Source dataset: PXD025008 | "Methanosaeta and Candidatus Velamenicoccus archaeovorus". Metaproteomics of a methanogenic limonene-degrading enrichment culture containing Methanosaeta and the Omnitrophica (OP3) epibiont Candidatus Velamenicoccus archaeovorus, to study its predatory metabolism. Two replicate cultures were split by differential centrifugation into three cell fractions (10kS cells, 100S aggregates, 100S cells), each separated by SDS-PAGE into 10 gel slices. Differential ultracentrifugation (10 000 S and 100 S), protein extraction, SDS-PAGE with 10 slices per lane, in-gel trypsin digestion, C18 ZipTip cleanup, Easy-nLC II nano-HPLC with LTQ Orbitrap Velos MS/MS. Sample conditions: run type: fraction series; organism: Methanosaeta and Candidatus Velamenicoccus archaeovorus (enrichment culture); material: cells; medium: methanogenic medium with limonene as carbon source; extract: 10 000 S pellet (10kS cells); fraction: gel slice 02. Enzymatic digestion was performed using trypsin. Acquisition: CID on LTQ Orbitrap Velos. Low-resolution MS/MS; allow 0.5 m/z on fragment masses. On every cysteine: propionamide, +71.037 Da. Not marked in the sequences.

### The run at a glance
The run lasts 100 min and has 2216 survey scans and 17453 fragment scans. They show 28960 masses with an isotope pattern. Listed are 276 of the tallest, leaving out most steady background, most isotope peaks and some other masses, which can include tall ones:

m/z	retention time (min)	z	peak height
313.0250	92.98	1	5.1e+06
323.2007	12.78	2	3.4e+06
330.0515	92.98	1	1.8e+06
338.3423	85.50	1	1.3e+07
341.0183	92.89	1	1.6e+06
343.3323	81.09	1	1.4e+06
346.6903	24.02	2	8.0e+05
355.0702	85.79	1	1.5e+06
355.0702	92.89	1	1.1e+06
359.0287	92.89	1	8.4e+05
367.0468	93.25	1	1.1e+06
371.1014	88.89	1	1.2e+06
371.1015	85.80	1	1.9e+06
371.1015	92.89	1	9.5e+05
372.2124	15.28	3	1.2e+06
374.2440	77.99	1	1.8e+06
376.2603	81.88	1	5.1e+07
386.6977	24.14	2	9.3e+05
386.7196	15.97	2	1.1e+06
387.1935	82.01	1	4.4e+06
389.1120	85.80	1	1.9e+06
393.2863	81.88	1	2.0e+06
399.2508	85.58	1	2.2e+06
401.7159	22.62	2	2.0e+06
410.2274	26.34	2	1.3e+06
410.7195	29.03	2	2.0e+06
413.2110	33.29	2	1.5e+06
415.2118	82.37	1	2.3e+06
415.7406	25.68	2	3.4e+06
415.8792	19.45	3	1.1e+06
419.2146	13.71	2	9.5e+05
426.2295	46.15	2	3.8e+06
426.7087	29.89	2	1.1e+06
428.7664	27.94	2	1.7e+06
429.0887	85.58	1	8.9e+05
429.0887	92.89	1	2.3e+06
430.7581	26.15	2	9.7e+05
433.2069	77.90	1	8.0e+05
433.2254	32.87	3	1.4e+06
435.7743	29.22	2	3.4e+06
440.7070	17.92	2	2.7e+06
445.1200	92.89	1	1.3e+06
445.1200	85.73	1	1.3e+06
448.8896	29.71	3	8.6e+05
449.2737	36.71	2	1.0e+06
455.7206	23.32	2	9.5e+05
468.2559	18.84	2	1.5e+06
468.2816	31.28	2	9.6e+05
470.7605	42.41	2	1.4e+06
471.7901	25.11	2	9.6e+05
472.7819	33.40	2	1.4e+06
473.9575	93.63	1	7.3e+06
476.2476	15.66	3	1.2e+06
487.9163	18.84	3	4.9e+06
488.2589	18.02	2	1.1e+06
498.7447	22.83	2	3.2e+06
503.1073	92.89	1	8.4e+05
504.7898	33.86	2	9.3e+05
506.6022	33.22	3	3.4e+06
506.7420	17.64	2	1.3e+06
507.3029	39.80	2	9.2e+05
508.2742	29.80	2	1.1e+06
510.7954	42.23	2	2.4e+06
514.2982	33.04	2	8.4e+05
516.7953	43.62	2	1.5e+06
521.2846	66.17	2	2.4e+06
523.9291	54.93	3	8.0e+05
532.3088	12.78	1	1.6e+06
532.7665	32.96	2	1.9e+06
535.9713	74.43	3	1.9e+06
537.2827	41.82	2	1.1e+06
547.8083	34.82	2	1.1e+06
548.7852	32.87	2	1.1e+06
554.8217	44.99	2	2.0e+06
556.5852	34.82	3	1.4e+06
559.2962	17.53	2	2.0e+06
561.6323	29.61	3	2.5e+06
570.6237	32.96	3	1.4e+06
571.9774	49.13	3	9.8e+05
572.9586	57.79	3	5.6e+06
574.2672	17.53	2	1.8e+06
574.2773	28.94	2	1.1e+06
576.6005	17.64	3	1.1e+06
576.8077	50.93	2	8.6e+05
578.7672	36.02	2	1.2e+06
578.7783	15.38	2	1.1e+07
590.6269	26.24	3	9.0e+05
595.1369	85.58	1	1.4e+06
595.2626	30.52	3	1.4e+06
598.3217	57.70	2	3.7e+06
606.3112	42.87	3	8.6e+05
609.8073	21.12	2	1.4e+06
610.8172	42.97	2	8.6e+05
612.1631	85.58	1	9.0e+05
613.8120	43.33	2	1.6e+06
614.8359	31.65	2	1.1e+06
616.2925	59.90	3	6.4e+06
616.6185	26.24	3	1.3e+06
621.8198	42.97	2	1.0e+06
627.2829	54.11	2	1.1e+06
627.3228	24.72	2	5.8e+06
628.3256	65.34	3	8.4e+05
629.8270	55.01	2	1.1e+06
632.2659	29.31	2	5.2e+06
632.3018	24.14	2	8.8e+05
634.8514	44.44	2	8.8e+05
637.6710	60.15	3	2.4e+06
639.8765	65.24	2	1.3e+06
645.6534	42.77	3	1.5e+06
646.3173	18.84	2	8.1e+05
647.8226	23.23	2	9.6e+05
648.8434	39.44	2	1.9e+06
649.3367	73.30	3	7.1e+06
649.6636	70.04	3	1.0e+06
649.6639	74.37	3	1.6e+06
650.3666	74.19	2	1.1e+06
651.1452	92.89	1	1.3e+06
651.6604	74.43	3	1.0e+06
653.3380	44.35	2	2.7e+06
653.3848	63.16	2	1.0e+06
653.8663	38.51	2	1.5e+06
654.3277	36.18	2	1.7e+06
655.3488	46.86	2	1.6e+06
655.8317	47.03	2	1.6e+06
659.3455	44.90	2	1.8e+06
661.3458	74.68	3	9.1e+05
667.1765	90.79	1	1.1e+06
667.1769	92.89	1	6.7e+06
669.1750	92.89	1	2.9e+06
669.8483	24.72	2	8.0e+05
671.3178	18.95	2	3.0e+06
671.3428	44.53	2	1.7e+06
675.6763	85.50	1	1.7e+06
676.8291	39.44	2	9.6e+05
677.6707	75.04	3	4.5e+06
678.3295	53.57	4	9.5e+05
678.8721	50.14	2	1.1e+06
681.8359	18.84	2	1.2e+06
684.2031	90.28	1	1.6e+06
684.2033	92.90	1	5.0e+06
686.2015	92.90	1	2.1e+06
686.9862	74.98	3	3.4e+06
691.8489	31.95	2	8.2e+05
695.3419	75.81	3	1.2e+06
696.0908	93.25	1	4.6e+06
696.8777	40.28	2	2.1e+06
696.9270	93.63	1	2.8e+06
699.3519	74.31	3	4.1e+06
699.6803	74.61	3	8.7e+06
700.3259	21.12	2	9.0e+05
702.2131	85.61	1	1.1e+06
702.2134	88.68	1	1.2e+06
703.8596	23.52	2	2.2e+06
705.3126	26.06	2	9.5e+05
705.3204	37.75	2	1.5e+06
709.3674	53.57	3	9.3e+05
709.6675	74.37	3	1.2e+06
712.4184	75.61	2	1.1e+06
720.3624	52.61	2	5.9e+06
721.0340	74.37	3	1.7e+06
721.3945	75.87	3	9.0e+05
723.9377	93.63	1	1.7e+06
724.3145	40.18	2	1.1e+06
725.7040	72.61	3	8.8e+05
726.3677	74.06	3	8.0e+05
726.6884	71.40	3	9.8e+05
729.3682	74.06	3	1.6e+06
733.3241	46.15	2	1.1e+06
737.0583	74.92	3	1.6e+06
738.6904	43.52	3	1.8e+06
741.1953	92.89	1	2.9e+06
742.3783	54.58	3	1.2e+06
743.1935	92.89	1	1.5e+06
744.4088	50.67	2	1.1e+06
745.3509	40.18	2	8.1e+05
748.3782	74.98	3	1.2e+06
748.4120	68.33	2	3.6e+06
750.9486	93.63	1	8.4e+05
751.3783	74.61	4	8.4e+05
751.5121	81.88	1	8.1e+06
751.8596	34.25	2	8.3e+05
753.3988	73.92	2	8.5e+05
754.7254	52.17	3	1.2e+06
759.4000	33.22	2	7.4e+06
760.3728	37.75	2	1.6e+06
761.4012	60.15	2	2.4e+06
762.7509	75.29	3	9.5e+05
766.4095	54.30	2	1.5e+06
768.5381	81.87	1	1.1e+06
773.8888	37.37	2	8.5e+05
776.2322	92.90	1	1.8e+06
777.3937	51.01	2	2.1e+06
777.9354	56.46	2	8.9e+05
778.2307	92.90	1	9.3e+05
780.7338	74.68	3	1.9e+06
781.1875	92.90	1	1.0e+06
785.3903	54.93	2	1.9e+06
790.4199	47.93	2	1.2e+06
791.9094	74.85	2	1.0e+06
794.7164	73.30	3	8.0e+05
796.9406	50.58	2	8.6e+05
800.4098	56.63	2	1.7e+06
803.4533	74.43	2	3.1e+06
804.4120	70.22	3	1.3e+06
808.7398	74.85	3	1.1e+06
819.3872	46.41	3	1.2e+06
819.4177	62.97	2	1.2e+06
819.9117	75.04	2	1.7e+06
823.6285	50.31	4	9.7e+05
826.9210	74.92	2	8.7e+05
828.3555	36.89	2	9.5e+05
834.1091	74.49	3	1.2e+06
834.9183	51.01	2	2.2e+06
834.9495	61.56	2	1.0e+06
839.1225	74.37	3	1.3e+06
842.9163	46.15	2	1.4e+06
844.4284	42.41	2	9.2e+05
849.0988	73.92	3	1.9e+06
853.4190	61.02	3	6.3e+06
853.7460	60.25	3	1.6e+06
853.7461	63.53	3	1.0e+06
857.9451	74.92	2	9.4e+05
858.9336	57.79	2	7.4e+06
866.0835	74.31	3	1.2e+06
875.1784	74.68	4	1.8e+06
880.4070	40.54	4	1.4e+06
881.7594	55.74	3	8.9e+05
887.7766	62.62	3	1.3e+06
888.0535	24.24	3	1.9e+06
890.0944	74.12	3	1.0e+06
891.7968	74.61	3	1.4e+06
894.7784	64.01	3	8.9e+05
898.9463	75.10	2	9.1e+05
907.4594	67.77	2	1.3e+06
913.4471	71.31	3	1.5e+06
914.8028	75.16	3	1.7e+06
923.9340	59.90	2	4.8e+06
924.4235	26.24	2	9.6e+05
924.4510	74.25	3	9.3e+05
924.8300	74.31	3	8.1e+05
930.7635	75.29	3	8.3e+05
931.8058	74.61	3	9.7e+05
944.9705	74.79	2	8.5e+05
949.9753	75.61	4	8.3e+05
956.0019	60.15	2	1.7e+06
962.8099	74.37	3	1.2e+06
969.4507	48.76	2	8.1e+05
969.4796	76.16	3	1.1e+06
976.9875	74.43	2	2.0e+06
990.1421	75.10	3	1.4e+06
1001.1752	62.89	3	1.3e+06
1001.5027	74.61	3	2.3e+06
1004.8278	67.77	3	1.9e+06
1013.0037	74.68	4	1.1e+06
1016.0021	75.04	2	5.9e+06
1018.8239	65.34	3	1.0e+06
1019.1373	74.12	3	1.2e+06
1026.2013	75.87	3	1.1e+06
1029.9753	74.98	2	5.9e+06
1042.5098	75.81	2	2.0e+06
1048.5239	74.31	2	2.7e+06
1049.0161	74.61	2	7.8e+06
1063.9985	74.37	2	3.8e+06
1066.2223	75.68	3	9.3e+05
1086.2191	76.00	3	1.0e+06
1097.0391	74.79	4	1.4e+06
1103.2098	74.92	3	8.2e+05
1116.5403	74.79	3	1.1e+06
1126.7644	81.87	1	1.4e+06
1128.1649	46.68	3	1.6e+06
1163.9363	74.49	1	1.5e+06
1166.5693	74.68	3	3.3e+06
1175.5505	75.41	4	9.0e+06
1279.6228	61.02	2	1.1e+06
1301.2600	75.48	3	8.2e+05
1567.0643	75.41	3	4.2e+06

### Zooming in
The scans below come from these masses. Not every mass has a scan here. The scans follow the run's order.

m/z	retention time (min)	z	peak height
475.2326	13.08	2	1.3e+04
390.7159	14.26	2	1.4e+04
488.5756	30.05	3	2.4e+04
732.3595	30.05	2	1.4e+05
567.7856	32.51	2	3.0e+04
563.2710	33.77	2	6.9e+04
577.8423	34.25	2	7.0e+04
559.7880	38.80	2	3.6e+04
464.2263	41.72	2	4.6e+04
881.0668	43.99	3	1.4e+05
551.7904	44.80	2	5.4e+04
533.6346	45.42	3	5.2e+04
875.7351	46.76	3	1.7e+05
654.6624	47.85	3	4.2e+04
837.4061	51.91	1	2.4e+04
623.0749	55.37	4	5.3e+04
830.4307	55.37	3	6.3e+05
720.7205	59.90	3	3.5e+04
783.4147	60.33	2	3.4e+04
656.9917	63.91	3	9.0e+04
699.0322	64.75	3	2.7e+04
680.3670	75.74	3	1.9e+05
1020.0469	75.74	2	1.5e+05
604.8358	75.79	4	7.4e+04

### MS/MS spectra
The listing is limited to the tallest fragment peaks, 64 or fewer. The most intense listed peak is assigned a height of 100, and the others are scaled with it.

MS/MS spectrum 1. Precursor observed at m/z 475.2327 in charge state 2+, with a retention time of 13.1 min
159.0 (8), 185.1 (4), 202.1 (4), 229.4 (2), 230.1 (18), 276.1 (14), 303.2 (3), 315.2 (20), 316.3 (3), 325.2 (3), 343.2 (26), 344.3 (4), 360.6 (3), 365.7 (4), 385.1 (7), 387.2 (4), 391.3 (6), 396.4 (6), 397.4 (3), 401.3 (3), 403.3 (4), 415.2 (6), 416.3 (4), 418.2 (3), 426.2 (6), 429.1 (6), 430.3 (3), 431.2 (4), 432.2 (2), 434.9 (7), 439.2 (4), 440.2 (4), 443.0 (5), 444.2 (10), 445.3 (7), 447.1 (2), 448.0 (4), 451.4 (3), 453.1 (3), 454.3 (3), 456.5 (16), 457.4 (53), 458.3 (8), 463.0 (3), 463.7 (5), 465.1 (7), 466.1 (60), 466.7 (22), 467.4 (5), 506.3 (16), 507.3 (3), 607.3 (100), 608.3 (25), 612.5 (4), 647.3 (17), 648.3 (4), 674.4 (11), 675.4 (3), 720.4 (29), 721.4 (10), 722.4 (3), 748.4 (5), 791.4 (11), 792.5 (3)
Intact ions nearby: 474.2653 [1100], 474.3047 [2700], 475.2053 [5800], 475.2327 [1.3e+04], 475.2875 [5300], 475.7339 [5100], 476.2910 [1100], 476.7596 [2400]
Proposed sequence: TGAITDDTR
Reliability: secure
Runners-up: n/a
Matched peaks:
- 276.1: y2
- 391.3: y3
- 506.3: y4
- 607.3: y5
- 720.4: y6
- 791.4: y7
- 159.0: b2
- 230.1: b3
- 343.2: b4
- 444.2: b5
- 674.4: b7
- 325.2: b4-H2O
- 426.2: b5-H2O
- 202.1: a3
- 315.2: a4
- 466.1: precursor-H2O^2
- 507.3: y4 isotope
- 608.3: y5 isotope
- 675.4: b7 isotope
- 721.4: y6 isotope
- 792.5: y7 isotope

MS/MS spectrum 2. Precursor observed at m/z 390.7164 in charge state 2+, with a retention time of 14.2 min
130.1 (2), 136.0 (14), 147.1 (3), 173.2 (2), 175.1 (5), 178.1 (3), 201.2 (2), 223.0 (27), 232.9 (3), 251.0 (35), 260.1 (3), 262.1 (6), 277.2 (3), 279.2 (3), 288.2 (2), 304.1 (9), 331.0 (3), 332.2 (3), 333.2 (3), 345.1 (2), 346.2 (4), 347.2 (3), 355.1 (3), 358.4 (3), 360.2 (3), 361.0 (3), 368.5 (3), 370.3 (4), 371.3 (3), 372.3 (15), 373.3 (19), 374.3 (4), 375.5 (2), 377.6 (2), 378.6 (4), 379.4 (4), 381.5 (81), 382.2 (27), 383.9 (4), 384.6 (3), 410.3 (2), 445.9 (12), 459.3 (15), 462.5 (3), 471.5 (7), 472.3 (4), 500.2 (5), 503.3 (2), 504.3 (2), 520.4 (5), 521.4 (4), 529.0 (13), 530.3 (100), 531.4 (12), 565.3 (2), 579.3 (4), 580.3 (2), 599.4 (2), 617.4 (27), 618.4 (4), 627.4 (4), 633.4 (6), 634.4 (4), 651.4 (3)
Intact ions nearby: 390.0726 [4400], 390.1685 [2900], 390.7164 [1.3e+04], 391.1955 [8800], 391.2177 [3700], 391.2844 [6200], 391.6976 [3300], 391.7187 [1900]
Proposed sequence: YSAAQIK
Reliability: secure
Runners-up: n/a
Matched peaks:
- 147.1: y1
- 260.1: y2
- 459.3: y4
- 530.3: y5
- 617.4: y6
- 251.0: b2
- 130.1: y1-NH3
- 599.4: y6-H2O
- 304.1: b3-H2O
- 503.3: b5-H2O
- 504.3: b5-NH3
- 223.0: a2
- 381.5: precursor-H2O^2
- 531.4: y5 isotope
- 618.4: y6 isotope

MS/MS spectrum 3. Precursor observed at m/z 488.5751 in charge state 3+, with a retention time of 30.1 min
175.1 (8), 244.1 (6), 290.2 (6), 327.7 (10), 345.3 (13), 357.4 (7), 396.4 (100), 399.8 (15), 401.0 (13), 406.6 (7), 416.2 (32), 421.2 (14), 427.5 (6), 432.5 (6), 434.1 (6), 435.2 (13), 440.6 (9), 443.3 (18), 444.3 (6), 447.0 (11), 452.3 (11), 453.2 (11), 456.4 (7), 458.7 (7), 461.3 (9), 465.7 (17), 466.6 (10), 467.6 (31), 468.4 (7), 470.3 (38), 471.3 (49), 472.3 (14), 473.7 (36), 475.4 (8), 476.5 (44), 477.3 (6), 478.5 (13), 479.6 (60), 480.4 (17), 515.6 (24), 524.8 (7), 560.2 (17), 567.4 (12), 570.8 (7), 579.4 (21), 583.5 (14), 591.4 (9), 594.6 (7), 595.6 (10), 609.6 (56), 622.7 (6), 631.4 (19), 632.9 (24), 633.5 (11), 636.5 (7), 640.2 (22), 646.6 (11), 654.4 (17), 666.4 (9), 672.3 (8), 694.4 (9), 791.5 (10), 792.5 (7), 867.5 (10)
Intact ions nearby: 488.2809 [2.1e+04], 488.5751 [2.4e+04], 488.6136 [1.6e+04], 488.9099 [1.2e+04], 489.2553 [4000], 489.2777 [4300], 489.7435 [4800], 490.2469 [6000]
Proposed sequence: ALQSDPDASYAAVR
Reliability: secure
Runners-up: n/a
Matched peaks:
- 175.1: y1
- 345.3: y3
- 416.2: y4
- 579.4: y5
- 290.2: y5^2
- 666.4: y6
- 475.4: y9^2
- 640.2: y12^2
- 399.8: b8^2
- 443.3: b9^2
- 524.8: b10^2
- 867.5: b9-H2O
- 636.5: b13-H2O^2

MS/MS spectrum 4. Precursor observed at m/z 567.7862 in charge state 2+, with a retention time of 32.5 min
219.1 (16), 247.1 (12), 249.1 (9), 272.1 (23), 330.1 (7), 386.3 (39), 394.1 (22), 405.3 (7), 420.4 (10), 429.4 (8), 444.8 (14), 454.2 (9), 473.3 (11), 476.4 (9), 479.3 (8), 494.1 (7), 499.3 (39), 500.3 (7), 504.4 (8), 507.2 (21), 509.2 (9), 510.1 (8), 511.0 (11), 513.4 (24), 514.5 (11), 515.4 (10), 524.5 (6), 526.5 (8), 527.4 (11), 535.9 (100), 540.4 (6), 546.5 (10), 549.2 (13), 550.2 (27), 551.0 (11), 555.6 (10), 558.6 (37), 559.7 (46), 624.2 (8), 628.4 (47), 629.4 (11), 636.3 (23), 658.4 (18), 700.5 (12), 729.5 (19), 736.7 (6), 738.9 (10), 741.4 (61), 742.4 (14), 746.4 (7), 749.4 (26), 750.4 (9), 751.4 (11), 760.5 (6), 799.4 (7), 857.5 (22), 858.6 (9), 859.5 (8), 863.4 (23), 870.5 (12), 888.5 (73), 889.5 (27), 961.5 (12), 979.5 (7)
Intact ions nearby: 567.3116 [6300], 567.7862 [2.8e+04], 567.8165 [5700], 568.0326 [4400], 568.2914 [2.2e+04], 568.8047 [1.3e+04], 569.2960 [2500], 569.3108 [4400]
Proposed sequence: M(+15.99)VM(+15.99)IEINPR
Reliability: secure
Runners-up: n/a
Matched peaks:
- 272.1: y2
- 386.3: y3
- 499.3: y4
- 628.4: y5
- 741.4: y6
- 888.5: y7
- 444.8: y7^2
- 247.1: b2
- 394.1: b3
- 507.2: b4
- 636.3: b5
- 749.4: b6
- 863.4: b7
- 870.5: y7-H2O
- 219.1: a2
- 479.3: a4
- 558.6: precursor-H2O^2
- 559.7: precursor-NH3^2
- 500.3: y4 isotope
- 629.4: y5 isotope
- 742.4: y6 isotope
- 750.4: b6 isotope
- 889.5: y7 isotope

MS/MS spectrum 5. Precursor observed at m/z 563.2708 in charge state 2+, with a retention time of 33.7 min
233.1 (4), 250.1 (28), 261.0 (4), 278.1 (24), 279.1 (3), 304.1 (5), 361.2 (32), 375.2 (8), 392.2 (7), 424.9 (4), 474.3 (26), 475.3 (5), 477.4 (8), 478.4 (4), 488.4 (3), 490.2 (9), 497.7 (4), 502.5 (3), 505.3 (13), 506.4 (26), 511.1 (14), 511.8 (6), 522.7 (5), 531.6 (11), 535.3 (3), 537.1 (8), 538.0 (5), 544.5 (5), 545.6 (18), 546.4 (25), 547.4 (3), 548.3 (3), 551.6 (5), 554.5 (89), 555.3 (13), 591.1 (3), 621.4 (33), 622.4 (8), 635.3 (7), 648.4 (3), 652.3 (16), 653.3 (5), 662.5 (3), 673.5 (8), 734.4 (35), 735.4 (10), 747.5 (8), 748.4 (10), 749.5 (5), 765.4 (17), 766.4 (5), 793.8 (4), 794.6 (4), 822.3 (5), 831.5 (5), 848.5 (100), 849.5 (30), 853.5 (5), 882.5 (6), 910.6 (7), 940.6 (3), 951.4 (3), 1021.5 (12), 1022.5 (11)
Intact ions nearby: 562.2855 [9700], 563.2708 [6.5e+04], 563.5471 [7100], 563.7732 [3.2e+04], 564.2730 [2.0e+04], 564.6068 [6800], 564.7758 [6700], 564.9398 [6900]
Proposed sequence: NYNLM(+15.99)IGER
Reliability: secure
Runners-up: n/a
Matched peaks:
- 304.1: y2
- 361.2: y3
- 474.3: y4
- 621.4: y5
- 734.4: y6
- 848.5: y7
- 424.9: y7^2
- 506.4: y8^2
- 278.1: b2
- 392.2: b3
- 505.3: b4
- 652.3: b5
- 765.4: b6
- 822.3: b7
- 951.4: b8
- 831.5: y7-NH3
- 261.0: b2-NH3
- 375.2: b3-NH3
- 488.4: b4-NH3
- 635.3: b5-NH3
- 747.5: b6-H2O
- 748.4: b6-NH3
- 250.1: a2
- 554.5: precursor-H2O^2
- 475.3: y4 isotope
- 622.4: y5 isotope
- 653.3: b5 isotope
- 735.4: y6 isotope
- 749.5: b6-NH3 isotope
- 766.4: b6 isotope
- 849.5: y7 isotope

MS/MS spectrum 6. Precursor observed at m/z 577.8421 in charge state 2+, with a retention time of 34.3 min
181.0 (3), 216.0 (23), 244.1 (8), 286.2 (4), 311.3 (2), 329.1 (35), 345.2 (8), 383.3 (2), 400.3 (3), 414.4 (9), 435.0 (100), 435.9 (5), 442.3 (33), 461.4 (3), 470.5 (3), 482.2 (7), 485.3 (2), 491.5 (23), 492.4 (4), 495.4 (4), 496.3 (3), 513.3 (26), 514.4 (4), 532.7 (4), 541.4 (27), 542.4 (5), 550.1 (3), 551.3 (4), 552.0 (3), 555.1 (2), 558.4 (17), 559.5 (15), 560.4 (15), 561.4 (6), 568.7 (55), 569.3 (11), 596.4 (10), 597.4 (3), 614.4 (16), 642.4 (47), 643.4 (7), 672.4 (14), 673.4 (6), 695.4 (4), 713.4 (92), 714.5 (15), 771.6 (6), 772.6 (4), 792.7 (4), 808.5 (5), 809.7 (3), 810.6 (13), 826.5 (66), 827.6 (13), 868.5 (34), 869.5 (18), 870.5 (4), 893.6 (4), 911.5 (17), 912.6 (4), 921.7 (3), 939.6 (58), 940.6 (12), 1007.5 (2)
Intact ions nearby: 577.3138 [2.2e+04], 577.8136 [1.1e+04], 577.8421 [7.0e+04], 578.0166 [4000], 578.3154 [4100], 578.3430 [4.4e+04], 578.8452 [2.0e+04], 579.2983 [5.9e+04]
Proposed sequence: SQLIATPVTPK
Reliability: secure
Runners-up: n/a
Matched peaks:
- 244.1: y2
- 345.2: y3
- 541.4: y5
- 642.4: y6
- 713.4: y7
- 826.5: y8
- 939.6: y9
- 470.5: y9^2
- 216.0: b2
- 329.1: b3
- 442.3: b4
- 513.3: b5
- 614.4: b6
- 810.6: b8
- 911.5: b9
- 695.4: y7-H2O
- 808.5: y8-H2O
- 921.7: y9-H2O
- 311.3: b3-H2O
- 495.4: b5-H2O
- 596.4: b6-H2O
- 893.6: b9-H2O
- 485.3: a5
- 568.7: precursor-H2O^2
- 514.4: b5 isotope
- 542.4: y5 isotope
- 643.4: y6 isotope
- 714.5: y7 isotope
- 809.7: y8-H2O isotope
- 827.6: y8 isotope
- 912.6: b9 isotope
- 940.6: y9 isotope

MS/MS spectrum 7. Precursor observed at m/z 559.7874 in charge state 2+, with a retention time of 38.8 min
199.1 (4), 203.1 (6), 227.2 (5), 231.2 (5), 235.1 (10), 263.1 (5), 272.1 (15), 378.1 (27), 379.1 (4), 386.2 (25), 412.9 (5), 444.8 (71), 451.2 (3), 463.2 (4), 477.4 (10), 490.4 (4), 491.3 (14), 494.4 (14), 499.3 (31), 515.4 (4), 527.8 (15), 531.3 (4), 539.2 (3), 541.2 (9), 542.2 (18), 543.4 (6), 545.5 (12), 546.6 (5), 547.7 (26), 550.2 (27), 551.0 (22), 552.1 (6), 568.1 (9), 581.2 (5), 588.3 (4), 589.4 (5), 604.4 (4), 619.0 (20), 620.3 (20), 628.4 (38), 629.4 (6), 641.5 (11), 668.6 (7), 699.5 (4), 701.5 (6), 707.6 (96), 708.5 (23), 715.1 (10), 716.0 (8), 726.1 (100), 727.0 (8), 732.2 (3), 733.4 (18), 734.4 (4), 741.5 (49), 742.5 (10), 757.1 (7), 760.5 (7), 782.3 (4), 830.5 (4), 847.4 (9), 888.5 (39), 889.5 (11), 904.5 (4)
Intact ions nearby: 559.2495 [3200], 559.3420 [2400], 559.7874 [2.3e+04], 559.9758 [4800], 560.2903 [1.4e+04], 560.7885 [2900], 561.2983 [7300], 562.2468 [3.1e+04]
Against scan 4, this peptide measures about 16.00 Da lighter. Recurring here: that scan's y2, y3, y4, y5, y6, y7 and y7^2. Moved by the same mass: that scan's b2 to 231.2, b3 to 378.1, b4 to 491.3, b5 to 620.3, b6 to 733.4.
Proposed sequence: MVM(+15.99)IEINPR
Reliability: secure
Runners-up: n/a
Matched peaks:
- 272.1: y2
- 386.2: y3
- 499.3: y4
- 628.4: y5
- 741.5: y6
- 888.5: y7
- 444.8: y7^2
- 494.4: y8^2
- 231.2: b2
- 378.1: b3
- 491.3: b4
- 620.3: b5
- 733.4: b6
- 847.4: b7
- 830.5: b7-NH3
- 203.1: a2
- 463.2: a4
- 551.0: precursor-H2O^2
- 379.1: b3 isotope
- 629.4: y5 isotope
- 734.4: b6 isotope
- 742.5: y6 isotope
- 889.5: y7 isotope

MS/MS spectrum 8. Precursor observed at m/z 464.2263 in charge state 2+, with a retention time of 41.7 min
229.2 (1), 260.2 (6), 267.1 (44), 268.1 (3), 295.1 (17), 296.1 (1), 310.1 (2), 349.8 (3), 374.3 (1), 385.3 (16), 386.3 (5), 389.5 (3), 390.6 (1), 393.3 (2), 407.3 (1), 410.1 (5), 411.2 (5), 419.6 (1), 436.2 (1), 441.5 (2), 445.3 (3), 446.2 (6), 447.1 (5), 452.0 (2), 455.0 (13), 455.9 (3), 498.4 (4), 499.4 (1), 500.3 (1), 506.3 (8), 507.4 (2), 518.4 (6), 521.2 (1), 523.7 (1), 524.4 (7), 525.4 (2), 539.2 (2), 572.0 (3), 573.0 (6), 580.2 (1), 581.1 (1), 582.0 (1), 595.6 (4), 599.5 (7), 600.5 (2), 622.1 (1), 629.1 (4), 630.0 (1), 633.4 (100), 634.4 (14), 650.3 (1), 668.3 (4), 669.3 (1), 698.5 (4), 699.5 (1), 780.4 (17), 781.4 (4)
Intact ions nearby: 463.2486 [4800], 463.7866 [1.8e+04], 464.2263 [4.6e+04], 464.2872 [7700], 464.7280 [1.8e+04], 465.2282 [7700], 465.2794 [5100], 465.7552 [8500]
Proposed sequence: FFDEELK
Reliability: secure
Runners-up: n/a
Matched peaks:
- 260.2: y2
- 518.4: y4
- 633.4: y5
- 780.4: y6
- 295.1: b2
- 410.1: b3
- 668.3: b5
- 781.4: b6
- 267.1: a2
- 455.0: precursor-H2O^2
- 634.4: y5 isotope
- 669.3: b5 isotope

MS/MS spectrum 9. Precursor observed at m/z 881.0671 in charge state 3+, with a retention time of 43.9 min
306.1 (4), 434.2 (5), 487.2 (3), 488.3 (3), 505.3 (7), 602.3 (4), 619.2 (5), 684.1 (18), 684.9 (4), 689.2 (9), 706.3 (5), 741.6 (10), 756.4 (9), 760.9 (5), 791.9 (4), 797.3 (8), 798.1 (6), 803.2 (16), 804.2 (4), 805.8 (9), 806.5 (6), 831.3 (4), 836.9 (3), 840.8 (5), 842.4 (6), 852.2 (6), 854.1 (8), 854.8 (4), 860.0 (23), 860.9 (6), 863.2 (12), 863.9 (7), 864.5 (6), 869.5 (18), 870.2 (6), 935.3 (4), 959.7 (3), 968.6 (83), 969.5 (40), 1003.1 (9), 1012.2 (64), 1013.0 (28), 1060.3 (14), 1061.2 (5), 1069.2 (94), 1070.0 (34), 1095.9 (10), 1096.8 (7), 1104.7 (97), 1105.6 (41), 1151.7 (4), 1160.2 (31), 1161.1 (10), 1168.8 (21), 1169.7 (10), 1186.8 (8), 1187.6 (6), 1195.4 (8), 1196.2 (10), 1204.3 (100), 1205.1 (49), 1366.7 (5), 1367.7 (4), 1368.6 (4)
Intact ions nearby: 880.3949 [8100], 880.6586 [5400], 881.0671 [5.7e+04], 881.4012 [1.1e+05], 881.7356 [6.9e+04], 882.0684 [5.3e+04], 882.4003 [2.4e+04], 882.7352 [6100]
Proposed sequence: SM(+15.99)AQANSPLDEDGTFQEKDVICR
Reliability: secure
Runners-up: n/a
Matched peaks:
- 1366.7: y11
- 684.1: y11^2
- 741.6: y12^2
- 805.8: y13^2
- 863.2: y14^2
- 968.6: y16^2
- 1012.2: y17^2
- 1069.2: y18^2
- 1104.7: y19^2
- 1168.8: y20^2
- 1204.3: y21^2
- 306.1: b3
- 434.2: b4
- 505.3: b5
- 619.2: b6
- 706.3: b7
- 1003.1: y17-H2O^2
- 487.2: b5-H2O
- 602.3: b6-NH3
- 689.2: b7-NH3
- 803.2: b8 or y21^3
- 1060.3: y18-H2O^2 or y18-NH3^2
- 1095.9: y19-H2O^2 or y19-NH3^2
- 1195.4: y21-H2O^2 or y21-NH3^2
- 1367.7: y11 isotope

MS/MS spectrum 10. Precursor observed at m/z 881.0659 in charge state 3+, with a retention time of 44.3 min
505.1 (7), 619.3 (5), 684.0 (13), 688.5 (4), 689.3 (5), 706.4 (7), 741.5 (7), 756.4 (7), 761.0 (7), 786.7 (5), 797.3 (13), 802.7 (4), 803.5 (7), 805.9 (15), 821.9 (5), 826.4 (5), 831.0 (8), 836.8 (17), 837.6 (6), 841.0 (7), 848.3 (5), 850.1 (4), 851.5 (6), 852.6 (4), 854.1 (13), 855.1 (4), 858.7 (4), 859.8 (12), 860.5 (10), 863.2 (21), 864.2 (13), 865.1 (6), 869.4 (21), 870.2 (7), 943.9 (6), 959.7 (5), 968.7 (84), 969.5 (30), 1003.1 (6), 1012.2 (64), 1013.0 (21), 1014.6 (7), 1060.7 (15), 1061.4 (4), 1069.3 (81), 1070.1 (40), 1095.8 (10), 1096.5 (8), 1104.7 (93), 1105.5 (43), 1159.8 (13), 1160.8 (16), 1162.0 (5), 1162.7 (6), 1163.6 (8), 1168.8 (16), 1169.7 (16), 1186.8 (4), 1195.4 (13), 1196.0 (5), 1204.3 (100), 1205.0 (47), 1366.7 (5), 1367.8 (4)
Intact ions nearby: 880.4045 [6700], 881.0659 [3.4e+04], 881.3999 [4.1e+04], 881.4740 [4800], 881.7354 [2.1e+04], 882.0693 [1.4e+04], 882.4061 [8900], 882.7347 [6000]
Same precursor as scan 9 and at about the same time. The peaks in common include scan 9's y13^2, y14^2, y16^2, y17^2, y18^2, y19^2, y20^2 and y21^2.
Proposed sequence: SM(+15.99)AQANSPLDEDGTFQEKDVICR
Reliability: secure
Runners-up: n/a
Matched peaks:
- 1366.7: y11
- 684.0: y11^2
- 741.5: y12^2
- 805.9: y13^2
- 863.2: y14^2
- 968.7: y16^2
- 1012.2: y17^2
- 1069.3: y18^2
- 1104.7: y19^2
- 1168.8: y20^2
- 1204.3: y21^2
- 505.1: b5
- 619.3: b6
- 706.4: b7
- 803.5: b8
- 1095.8: y19-H2O^2
- 689.3: b7-NH3
- 1367.8: y11 isotope

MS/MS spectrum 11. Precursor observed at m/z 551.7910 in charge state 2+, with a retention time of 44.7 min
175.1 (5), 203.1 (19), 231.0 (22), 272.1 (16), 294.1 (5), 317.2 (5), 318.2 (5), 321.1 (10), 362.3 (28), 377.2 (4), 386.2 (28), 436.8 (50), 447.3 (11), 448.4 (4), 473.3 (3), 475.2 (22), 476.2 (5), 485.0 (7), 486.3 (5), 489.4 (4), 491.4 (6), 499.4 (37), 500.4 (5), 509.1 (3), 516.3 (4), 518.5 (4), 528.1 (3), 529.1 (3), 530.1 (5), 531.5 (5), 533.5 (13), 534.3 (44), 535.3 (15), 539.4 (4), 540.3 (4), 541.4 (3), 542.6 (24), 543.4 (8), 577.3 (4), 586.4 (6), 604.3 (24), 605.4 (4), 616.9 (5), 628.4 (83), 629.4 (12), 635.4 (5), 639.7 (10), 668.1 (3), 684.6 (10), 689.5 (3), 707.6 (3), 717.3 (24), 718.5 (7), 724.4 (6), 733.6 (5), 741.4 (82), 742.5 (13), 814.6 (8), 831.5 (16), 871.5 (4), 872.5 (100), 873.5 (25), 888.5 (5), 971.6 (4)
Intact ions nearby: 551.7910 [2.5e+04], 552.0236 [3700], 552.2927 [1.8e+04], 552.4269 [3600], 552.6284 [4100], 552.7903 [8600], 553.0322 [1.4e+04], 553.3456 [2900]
Against scan 7, this peptide measures about 15.99 Da lighter. The peaks in common include that scan's b2, y2, y3, y4, y5 and y6. Shifted by that mass: that scan's b3 to 362.3, b4 to 475.2, b5 to 604.3, b6 to 717.3, b7 to 831.5.
Proposed sequence: MVMIEINPR
Reliability: secure
Runners-up: n/a
Matched peaks:
- 175.1: y1
- 272.1: y2
- 386.2: y3
- 499.4: y4
- 628.4: y5
- 741.4: y6
- 872.5: y7
- 436.8: y7^2
- 971.6: y8
- 486.3: y8^2
- 231.0: b2
- 362.3: b3
- 475.2: b4
- 604.3: b5
- 717.3: b6
- 831.5: b7
- 724.4: y6-NH3
- 203.1: a2
- 447.3: a4
- 476.2: b4 isotope
- 500.4: y4 isotope
- 605.4: b5 isotope
- 629.4: y5 isotope
- 742.5: y6 isotope
- 873.5: y7 isotope

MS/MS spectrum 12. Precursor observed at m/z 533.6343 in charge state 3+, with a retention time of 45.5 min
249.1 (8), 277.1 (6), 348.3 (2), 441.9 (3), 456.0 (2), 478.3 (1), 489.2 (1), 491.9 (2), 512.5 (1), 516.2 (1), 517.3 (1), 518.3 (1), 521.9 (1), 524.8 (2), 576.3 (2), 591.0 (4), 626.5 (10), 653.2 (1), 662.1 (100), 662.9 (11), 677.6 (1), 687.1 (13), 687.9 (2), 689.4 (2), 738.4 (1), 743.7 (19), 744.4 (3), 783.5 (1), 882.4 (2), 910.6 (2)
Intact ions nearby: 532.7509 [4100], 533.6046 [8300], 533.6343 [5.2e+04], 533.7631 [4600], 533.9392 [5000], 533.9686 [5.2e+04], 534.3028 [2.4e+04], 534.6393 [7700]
Proposed sequence: IYAAVVHGVLSGDAVK
Reliability: secure
Runners-up: n/a
Matched peaks:
- 576.3: y6
- 689.4: y7
- 591.0: y12^2
- 626.5: y13^2
- 662.1: y14^2
- 441.9: y14^3
- 743.7: y15^2
- 277.1: b2
- 249.1: a2

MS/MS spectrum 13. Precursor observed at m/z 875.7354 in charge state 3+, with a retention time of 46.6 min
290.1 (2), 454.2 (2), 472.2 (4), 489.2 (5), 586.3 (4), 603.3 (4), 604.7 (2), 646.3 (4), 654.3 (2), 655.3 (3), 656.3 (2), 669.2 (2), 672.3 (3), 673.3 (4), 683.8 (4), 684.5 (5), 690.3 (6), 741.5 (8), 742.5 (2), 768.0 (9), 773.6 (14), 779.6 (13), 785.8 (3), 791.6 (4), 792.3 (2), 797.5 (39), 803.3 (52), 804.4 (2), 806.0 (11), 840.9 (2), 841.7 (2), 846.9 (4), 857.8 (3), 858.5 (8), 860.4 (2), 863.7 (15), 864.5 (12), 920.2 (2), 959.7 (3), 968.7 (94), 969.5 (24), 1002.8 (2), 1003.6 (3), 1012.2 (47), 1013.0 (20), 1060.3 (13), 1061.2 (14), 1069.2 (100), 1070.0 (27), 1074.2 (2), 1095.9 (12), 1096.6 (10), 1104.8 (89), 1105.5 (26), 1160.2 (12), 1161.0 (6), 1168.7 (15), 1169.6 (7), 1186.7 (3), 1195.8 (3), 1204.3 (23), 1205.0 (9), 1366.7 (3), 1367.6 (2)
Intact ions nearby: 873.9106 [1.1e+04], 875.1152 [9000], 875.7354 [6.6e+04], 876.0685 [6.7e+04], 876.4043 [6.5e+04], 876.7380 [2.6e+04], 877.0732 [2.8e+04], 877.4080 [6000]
Against scan 10, the neutral mass is about 15.99 Da lighter. The peaks in common include scan 10's y13^2, y14^2, y16^2, y17^2, y18^2, y19^2, y20^2 and y21^2. Shifted by that mass: that scan's b5 to 489.2, b6 to 603.3, b7 to 690.3.
Proposed sequence: SMAQANSPLDEDGTFQEKDVICR
Reliability: secure
Runners-up: n/a
Matched peaks:
- 655.3: y10^2
- 1366.7: y11
- 683.8: y11^2
- 741.5: y12^2
- 806.0: y13^2
- 863.7: y14^2
- 920.2: y15^2
- 968.7: y16^2
- 1012.2: y17^2
- 1069.2: y18^2
- 1104.8: y19^2
- 1168.7: y20^2
- 779.6: y20^3
- 1204.3: y21^2
- 803.3: y21^3
- 290.1: b3
- 489.2: b5
- 603.3: b6
- 690.3: b7
- 1060.3: y18-H2O^2
- 472.2: b5-NH3
- 586.3: b6-NH3
- 672.3: b7-H2O
- 673.3: b7-NH3
- 1095.9: y19-H2O^2 or y19-NH3^2
- 1367.6: y11 isotope

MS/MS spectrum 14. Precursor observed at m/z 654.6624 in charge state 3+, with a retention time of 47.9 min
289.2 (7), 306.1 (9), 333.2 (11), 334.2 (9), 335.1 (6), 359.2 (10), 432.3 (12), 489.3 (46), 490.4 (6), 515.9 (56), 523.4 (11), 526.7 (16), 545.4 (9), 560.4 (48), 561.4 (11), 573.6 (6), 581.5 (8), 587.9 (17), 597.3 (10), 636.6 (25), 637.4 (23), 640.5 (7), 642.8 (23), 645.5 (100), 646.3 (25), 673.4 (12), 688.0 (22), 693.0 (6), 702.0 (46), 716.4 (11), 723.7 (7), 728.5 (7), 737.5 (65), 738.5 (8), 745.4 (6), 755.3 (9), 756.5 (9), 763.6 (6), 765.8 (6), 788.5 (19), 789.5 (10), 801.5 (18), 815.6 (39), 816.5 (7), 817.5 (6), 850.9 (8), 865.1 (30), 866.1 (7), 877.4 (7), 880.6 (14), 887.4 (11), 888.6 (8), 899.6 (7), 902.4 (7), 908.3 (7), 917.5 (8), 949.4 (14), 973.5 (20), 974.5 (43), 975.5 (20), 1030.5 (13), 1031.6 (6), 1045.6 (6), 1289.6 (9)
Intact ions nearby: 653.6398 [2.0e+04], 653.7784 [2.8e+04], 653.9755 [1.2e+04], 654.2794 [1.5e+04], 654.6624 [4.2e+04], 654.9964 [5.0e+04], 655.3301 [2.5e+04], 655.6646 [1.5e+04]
Proposed sequence: AMLKEEVDEEDIAGVVSK
Reliability: secure
Runners-up: n/a
Matched peaks:
- 333.2: y3
- 432.3: y4
- 489.3: y5
- 560.4: y6
- 673.4: y7
- 788.5: y8
- 917.5: y9
- 581.5: y11^2
- 880.6: y16^2
- 801.5: b7
- 1045.6: b9
- 523.4: b9^2
- 587.9: b10^2
- 1289.6: b11
- 645.5: b11^2
- 702.0: b12^2
- 737.5: b13^2
- 765.8: b14^2
- 815.6: b15^2
- 865.1: b16^2
- 908.3: b17^2
- 693.0: b12-H2O^2
- 728.5: b13-H2O^2
- 490.4: y5 isotope
- 561.4: y6 isotope
- 789.5: y8 isotope

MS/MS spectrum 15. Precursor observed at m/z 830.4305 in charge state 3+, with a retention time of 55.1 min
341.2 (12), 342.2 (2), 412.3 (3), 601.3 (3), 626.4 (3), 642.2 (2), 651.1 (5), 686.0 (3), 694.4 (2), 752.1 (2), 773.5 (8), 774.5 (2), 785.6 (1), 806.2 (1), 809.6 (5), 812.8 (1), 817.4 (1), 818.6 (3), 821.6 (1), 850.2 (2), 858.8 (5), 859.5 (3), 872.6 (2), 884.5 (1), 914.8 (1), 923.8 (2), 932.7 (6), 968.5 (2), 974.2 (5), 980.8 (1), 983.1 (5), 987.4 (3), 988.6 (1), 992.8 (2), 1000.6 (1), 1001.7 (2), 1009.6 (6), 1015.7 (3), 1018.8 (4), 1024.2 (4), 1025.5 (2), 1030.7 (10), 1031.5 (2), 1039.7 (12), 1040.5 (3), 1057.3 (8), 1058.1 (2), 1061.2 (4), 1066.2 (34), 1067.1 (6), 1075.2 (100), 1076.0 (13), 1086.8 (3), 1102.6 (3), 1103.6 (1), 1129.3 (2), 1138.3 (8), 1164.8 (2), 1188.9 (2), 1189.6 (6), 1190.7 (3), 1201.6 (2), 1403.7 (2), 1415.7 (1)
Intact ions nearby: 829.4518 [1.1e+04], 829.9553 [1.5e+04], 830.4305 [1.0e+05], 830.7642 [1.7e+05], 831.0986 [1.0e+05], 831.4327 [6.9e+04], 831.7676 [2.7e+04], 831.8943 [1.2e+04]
Proposed sequence: ITDISRPTTTDVSDDVFTIAPPK
Reliability: secure
Runners-up: n/a
Matched peaks:
- 341.2: y3
- 412.3: y4
- 626.4: y6
- 773.5: y7
- 872.6: y8
- 987.4: y9
- 1102.6: y10
- 1189.6: y11
- 1024.2: y19^2
- 1138.3: y21^2
- 1201.6: b11
- 601.3: b11^2
- 651.1: b12^2
- 752.1: b14^2
- 809.6: b15^2
- 932.7: b17^2
- 983.1: b18^2
- 1039.7: b19^2
- 1075.2: b20^2
- 1030.7: b19-H2O^2
- 1066.2: b20-H2O^2
- 774.5: y7 isotope
- 988.6: y9 isotope
- 1103.6: y10 isotope
- 1190.7: y11 isotope

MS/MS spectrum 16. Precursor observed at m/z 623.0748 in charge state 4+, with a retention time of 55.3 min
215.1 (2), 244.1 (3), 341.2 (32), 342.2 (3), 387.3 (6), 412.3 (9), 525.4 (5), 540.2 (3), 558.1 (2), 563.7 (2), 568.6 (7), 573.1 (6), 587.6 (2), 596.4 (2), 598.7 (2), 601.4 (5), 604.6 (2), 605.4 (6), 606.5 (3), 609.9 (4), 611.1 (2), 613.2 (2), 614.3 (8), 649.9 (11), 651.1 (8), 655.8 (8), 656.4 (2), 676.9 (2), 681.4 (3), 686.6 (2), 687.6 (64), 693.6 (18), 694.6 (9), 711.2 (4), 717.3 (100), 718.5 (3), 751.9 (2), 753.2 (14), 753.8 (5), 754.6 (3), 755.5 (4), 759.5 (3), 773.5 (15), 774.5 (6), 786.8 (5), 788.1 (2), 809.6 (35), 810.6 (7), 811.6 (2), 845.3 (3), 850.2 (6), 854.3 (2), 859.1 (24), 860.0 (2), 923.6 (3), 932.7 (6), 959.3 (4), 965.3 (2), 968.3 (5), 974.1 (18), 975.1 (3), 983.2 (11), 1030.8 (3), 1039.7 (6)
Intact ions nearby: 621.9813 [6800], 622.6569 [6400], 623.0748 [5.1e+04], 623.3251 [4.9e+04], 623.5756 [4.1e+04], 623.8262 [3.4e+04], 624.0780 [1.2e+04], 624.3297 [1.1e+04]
Same neutral mass as scan 15, at another charge and at about the same time. Recurring here: scan 15's b14^2, b15^2, b17^2, b18^2, b19^2, y3, y4 and y7.
Proposed sequence: ITDISRPTTTDVSDDVFTIAPPK
Reliability: secure
Runners-up: n/a
Matched peaks:
- 244.1: y2
- 341.2: y3
- 412.3: y4
- 525.4: y5
- 773.5: y7
- 753.2: y14^2
- 215.1: b2
- 601.4: b11^2
- 751.9: b14^2
- 809.6: b15^2
- 859.1: b16^2
- 932.7: b17^2
- 983.2: b18^2
- 1039.7: b19^2
- 693.6: y13-H2O^2
- 974.1: b18-H2O^2
- 774.5: y7 isotope

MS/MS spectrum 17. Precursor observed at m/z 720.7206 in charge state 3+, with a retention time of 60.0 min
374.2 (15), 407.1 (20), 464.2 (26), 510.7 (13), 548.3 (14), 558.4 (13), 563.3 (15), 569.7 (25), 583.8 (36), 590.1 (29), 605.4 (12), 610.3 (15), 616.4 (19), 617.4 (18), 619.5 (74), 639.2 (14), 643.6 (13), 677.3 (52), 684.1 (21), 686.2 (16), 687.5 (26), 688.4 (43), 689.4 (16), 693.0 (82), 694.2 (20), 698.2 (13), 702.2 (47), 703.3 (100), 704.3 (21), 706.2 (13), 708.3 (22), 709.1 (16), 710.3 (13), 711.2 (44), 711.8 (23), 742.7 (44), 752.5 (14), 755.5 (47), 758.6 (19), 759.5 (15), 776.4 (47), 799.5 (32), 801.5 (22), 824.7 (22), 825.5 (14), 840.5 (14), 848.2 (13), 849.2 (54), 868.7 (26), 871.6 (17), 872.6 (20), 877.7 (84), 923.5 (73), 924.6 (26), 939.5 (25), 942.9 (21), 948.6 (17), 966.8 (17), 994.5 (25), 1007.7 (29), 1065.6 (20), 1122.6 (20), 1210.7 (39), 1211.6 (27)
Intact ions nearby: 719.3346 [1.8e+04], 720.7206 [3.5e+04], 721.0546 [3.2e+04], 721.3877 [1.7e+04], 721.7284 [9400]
Proposed sequence: GRVETIVPSVGAAFVNVGMEK
Reliability: secure
Runners-up: n/a
Matched peaks:
- 407.1: y3
- 464.2: y4
- 563.3: y5
- 677.3: y6
- 776.4: y7
- 923.5: y8
- 994.5: y9
- 1065.6: y10
- 1122.6: y11
- 703.3: y14^2
- 755.5: b7
- 939.5: b9
- 548.3: b11^2
- 583.8: b12^2
- 619.5: b13^2
- 693.0: b14^2
- 742.7: b15^2
- 799.5: b16^2
- 849.2: b17^2
- 877.7: b18^2
- 942.9: b19^2
- 1007.7: b20^2
- 684.1: b14-H2O^2
- 868.7: b18-H2O^2

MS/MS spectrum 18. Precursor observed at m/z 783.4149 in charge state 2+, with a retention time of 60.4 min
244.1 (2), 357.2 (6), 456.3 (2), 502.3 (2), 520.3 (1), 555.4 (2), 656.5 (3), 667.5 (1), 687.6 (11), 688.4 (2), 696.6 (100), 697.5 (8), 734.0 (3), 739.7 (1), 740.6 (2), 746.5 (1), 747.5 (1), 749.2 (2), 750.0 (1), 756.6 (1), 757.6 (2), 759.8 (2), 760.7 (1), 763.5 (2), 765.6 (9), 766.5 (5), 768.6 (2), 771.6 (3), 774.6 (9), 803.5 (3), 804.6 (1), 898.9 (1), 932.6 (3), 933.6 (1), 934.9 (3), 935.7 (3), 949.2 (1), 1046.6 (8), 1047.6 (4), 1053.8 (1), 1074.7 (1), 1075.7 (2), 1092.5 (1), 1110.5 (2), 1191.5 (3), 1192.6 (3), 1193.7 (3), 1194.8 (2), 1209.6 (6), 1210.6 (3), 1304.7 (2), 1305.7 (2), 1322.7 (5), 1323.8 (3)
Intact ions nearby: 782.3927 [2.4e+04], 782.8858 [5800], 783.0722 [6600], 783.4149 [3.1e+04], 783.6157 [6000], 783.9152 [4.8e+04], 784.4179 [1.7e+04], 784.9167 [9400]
Proposed sequence: SSPTFNEFTVVLPK
Reliability: secure
Runners-up: n/a
Matched peaks:
- 357.2: y3
- 456.3: y4
- 555.4: y5
- 656.5: y6
- 803.5: y7
- 932.6: y8
- 1046.6: y9
- 696.6: y12^2
- 1110.5: b10
- 1209.6: b11
- 1322.7: b12
- 687.6: y12-H2O^2
- 1191.5: b11-H2O
- 1305.7: b12-NH3
- 774.6: precursor-H2O^2
- 804.6: y7 isotope
- 933.6: y8 isotope
- 1047.6: y9 isotope
- 1210.6: b11 isotope
- 1323.8: b12 isotope

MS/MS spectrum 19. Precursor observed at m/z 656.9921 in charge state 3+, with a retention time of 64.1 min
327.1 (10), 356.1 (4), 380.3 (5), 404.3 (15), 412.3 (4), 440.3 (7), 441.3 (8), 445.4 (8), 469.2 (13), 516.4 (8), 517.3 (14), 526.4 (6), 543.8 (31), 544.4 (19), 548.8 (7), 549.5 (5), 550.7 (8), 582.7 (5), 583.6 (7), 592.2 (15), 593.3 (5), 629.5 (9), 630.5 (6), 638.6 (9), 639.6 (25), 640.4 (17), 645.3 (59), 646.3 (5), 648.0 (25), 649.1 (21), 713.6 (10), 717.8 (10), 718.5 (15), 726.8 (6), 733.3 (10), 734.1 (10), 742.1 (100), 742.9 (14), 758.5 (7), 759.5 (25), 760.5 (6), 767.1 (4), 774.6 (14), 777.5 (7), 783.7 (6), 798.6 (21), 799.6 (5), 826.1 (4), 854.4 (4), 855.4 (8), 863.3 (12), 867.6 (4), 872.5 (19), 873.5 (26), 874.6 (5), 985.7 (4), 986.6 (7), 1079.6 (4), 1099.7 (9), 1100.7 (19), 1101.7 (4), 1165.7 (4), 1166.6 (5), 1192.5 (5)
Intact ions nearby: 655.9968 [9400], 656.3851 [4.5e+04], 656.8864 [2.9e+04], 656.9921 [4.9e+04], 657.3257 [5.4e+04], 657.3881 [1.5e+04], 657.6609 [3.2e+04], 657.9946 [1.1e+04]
Proposed sequence: EDEIGELSHSLNQLTQR
Reliability: secure
Runners-up: n/a
Matched peaks:
- 404.3: y3
- 517.3: y4
- 645.3: y5
- 759.5: y6
- 380.3: y6^2
- 872.5: y7
- 548.8: y9^2
- 592.2: y10^2
- 713.6: y12^2
- 742.1: y13^2
- 798.6: y14^2
- 863.3: y15^2
- 544.4: b5
- 873.5: b8
- 726.8: b13^2
- 783.7: b14^2
- 1165.7: y10-H2O
- 356.1: b3-H2O
- 469.2: b4-H2O
- 774.6: b14-H2O^2
- 855.4: b8-H2O or y7-NH3
- 646.3: y5 isotope
- 760.5: y6 isotope
- 874.6: b8 isotope

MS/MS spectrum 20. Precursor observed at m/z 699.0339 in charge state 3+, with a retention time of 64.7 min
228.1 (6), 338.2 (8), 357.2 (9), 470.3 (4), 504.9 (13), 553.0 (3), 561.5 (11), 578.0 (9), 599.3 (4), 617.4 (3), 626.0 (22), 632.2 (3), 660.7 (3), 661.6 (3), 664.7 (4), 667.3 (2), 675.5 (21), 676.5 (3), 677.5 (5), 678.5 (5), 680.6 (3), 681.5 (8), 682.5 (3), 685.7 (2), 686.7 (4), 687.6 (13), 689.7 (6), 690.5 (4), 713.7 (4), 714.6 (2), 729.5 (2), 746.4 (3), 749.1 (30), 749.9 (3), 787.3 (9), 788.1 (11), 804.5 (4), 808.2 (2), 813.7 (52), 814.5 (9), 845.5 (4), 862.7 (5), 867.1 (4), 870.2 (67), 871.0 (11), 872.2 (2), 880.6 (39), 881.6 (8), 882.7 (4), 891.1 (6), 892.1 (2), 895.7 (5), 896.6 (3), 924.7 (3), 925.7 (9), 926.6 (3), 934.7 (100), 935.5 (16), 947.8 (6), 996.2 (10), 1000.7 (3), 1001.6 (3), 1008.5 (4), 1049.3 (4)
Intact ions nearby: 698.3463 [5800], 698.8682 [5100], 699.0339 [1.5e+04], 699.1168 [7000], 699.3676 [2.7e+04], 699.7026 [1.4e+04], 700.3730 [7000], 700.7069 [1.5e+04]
Proposed sequence: NLEIEFVEIPVVHGQTDR
Reliability: secure
Runners-up: n/a
Matched peaks:
- 1008.5: y9
- 504.9: y9^2
- 561.5: y10^2
- 626.0: y11^2
- 675.5: y12^2
- 749.1: y13^2
- 813.7: y14^2
- 870.2: y15^2
- 934.7: y16^2
- 228.1: b2
- 357.2: b3
- 470.3: b4
- 599.3: b5
- 746.4: b6
- 845.5: b7
- 925.7: y16-H2O^2

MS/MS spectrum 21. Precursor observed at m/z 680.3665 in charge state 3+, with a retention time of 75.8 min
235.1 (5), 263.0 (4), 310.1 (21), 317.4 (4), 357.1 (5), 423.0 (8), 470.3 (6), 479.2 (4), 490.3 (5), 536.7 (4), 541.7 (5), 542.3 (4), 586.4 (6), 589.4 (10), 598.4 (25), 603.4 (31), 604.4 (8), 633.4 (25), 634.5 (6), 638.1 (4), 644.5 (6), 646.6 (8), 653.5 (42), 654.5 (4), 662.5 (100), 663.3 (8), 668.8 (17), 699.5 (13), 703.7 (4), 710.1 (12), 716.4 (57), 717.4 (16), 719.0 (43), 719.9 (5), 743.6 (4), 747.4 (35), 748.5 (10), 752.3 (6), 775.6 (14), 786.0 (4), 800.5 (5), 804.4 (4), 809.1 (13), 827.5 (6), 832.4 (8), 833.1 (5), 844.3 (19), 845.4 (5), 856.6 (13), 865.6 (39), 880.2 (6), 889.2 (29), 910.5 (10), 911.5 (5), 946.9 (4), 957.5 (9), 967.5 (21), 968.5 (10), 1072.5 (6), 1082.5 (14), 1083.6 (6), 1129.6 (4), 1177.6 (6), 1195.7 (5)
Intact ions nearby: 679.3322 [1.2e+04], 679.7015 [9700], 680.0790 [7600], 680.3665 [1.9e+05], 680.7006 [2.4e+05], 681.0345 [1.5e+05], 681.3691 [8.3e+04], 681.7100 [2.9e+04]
Proposed sequence: DFLNLIQLDGYNPLIYK
Reliability: secure
Runners-up: n/a
Matched peaks:
- 310.1: y2
- 633.4: y5
- 747.4: y6
- 910.5: y7
- 967.5: y8
- 1082.5: y9
- 541.7: y9^2
- 1195.7: y10
- 598.4: y10^2
- 662.5: y11^2
- 719.0: y12^2
- 775.6: y13^2
- 832.4: y14^2
- 889.2: y15^2
- 263.0: b2
- 490.3: b4
- 603.4: b5
- 716.4: b6
- 844.3: b7
- 957.5: b8
- 479.2: b8^2
- 1072.5: b9
- 536.7: b9^2
- 1129.6: b10
- 646.6: b11^2
- 752.3: b13^2
- 809.1: b14^2
- 865.6: b15^2
- 946.9: b16^2
- 1177.6: y10-H2O
- 589.4: y10-H2O^2
- 653.5: y11-H2O^2
- 710.1: y12-H2O^2
- 827.5: b7-NH3
- 470.3: b8-H2O^2
- 856.6: b15-H2O^2
- 235.1: a2
- 604.4: b5 isotope
- 634.5: y5 isotope
- 717.4: b6 isotope
- 748.5: y6 isotope
- 845.4: b7 isotope
- 911.5: y7 isotope
- 968.5: y8 isotope
- 1083.6: y9 isotope

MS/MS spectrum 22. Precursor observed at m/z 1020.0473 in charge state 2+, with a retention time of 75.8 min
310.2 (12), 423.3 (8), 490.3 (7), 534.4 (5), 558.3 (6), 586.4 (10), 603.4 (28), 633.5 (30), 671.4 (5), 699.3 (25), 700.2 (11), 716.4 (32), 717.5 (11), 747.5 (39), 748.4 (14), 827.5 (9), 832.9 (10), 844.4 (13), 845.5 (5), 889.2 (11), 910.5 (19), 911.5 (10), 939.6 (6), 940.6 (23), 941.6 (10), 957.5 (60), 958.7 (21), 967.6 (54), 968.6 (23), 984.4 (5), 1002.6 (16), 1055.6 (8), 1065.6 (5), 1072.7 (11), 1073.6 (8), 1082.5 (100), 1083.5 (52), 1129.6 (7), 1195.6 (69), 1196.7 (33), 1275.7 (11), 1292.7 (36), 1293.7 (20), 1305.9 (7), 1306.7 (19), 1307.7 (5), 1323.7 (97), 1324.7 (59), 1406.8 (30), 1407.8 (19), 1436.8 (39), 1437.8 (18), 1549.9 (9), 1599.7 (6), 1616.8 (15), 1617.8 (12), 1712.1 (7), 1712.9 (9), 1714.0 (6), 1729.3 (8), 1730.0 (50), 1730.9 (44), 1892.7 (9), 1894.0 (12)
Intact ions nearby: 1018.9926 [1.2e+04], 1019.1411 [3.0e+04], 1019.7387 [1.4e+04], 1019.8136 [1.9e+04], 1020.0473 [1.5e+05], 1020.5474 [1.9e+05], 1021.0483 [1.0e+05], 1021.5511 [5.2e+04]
Same neutral mass as scan 21, in a different charge state and at about the same time. Recurring here: that scan's y2, y5, y6, y7, y8, y9, y10 and y15^2.
Proposed sequence: DFLNLIQLDGYNPLIYK
Reliability: secure
Runners-up: n/a
Matched peaks:
- 310.2: y2
- 423.3: y3
- 633.5: y5
- 747.5: y6
- 910.5: y7
- 967.6: y8
- 1082.5: y9
- 1195.6: y10
- 1323.7: y11
- 1436.8: y12
- 1549.9: y13
- 889.2: y15^2
- 490.3: b4
- 603.4: b5
- 716.4: b6
- 844.4: b7
- 957.5: b8
- 1072.7: b9
- 1129.6: b10
- 1292.7: b11
- 1406.8: b12
- 1616.8: b14
- 1730.0: b15
- 1065.6: y9-NH3
- 1305.9: y11-H2O
- 1306.7: y11-NH3
- 586.4: b5-NH3
- 699.3: b6-NH3
- 827.5: b7-NH3
- 939.6: b8-H2O
- 940.6: b8-NH3
- 1055.6: b9-NH3
- 1275.7: b11-NH3
- 1599.7: b14-NH3
- 1712.1: b15-H2O
- 1712.9: b15-NH3
- 700.2: b6-NH3 isotope
- 717.5: b6 isotope
- 748.4: y6 isotope
- 845.5: b7 isotope
- 911.5: y7 isotope
- 941.6: b8-NH3 isotope
- 958.7: b8 isotope
- 968.6: y8 isotope
- 1073.6: b9 isotope
- 1083.5: y9 isotope
- 1196.7: y10 isotope
- 1293.7: b11 isotope
- 1307.7: y11-NH3 isotope
- 1324.7: y11 isotope
- 1407.8: b12 isotope
- 1437.8: y12 isotope
- 1617.8: b14 isotope
- 1714.0: b15-NH3 isotope
- 1730.9: b15 isotope

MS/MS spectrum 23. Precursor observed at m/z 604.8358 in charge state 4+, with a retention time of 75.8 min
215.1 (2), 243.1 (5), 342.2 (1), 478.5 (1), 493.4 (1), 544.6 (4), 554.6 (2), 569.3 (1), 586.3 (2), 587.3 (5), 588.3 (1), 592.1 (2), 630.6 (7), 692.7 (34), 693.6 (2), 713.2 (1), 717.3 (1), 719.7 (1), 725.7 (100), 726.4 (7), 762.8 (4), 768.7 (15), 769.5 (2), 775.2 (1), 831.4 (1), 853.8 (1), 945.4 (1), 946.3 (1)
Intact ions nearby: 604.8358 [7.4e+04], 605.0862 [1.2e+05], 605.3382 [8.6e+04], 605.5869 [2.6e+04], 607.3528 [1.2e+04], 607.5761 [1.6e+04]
Proposed sequence: IEVWDILDEVIKDHPVLLNR
Reliability: probable
Runners-up: n/a
Matched peaks:
- 630.6: y16^3
- 692.7: y17^3
- 725.7: y18^3
- 768.7: y19^3
- 243.1: b2

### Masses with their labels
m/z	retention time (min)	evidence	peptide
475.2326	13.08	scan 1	TGAITDDTR
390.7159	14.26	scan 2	YSAAQIK
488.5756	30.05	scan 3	ALQSDPDASYAAVR
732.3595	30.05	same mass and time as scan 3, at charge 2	ALQSDPDASYAAVR
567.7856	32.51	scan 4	M(+15.99)VM(+15.99)IEINPR
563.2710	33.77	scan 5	NYNLM(+15.99)IGER
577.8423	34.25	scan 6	SQLIATPVTPK
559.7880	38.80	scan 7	MVM(+15.99)IEINPR
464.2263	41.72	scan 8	FFDEELK
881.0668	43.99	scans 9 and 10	SM(+15.99)AQANSPLDEDGTFQEKDVICR
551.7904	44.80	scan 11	MVMIEINPR
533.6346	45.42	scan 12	IYAAVVHGVLSGDAVK
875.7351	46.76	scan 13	SMAQANSPLDEDGTFQEKDVICR
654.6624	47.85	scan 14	AMLKEEVDEEDIAGVVSK
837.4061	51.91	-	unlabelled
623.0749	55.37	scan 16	ITDISRPTTTDVSDDVFTIAPPK
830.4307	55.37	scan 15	ITDISRPTTTDVSDDVFTIAPPK
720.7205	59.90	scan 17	GRVETIVPSVGAAFVNVGMEK
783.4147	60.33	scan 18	SSPTFNEFTVVLPK
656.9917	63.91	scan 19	EDEIGELSHSLNQLTQR
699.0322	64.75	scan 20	NLEIEFVEIPVVHGQTDR
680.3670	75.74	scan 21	DFLNLIQLDGYNPLIYK
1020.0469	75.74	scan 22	DFLNLIQLDGYNPLIYK
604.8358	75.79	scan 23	IEVWDILDEVIKDHPVLLNR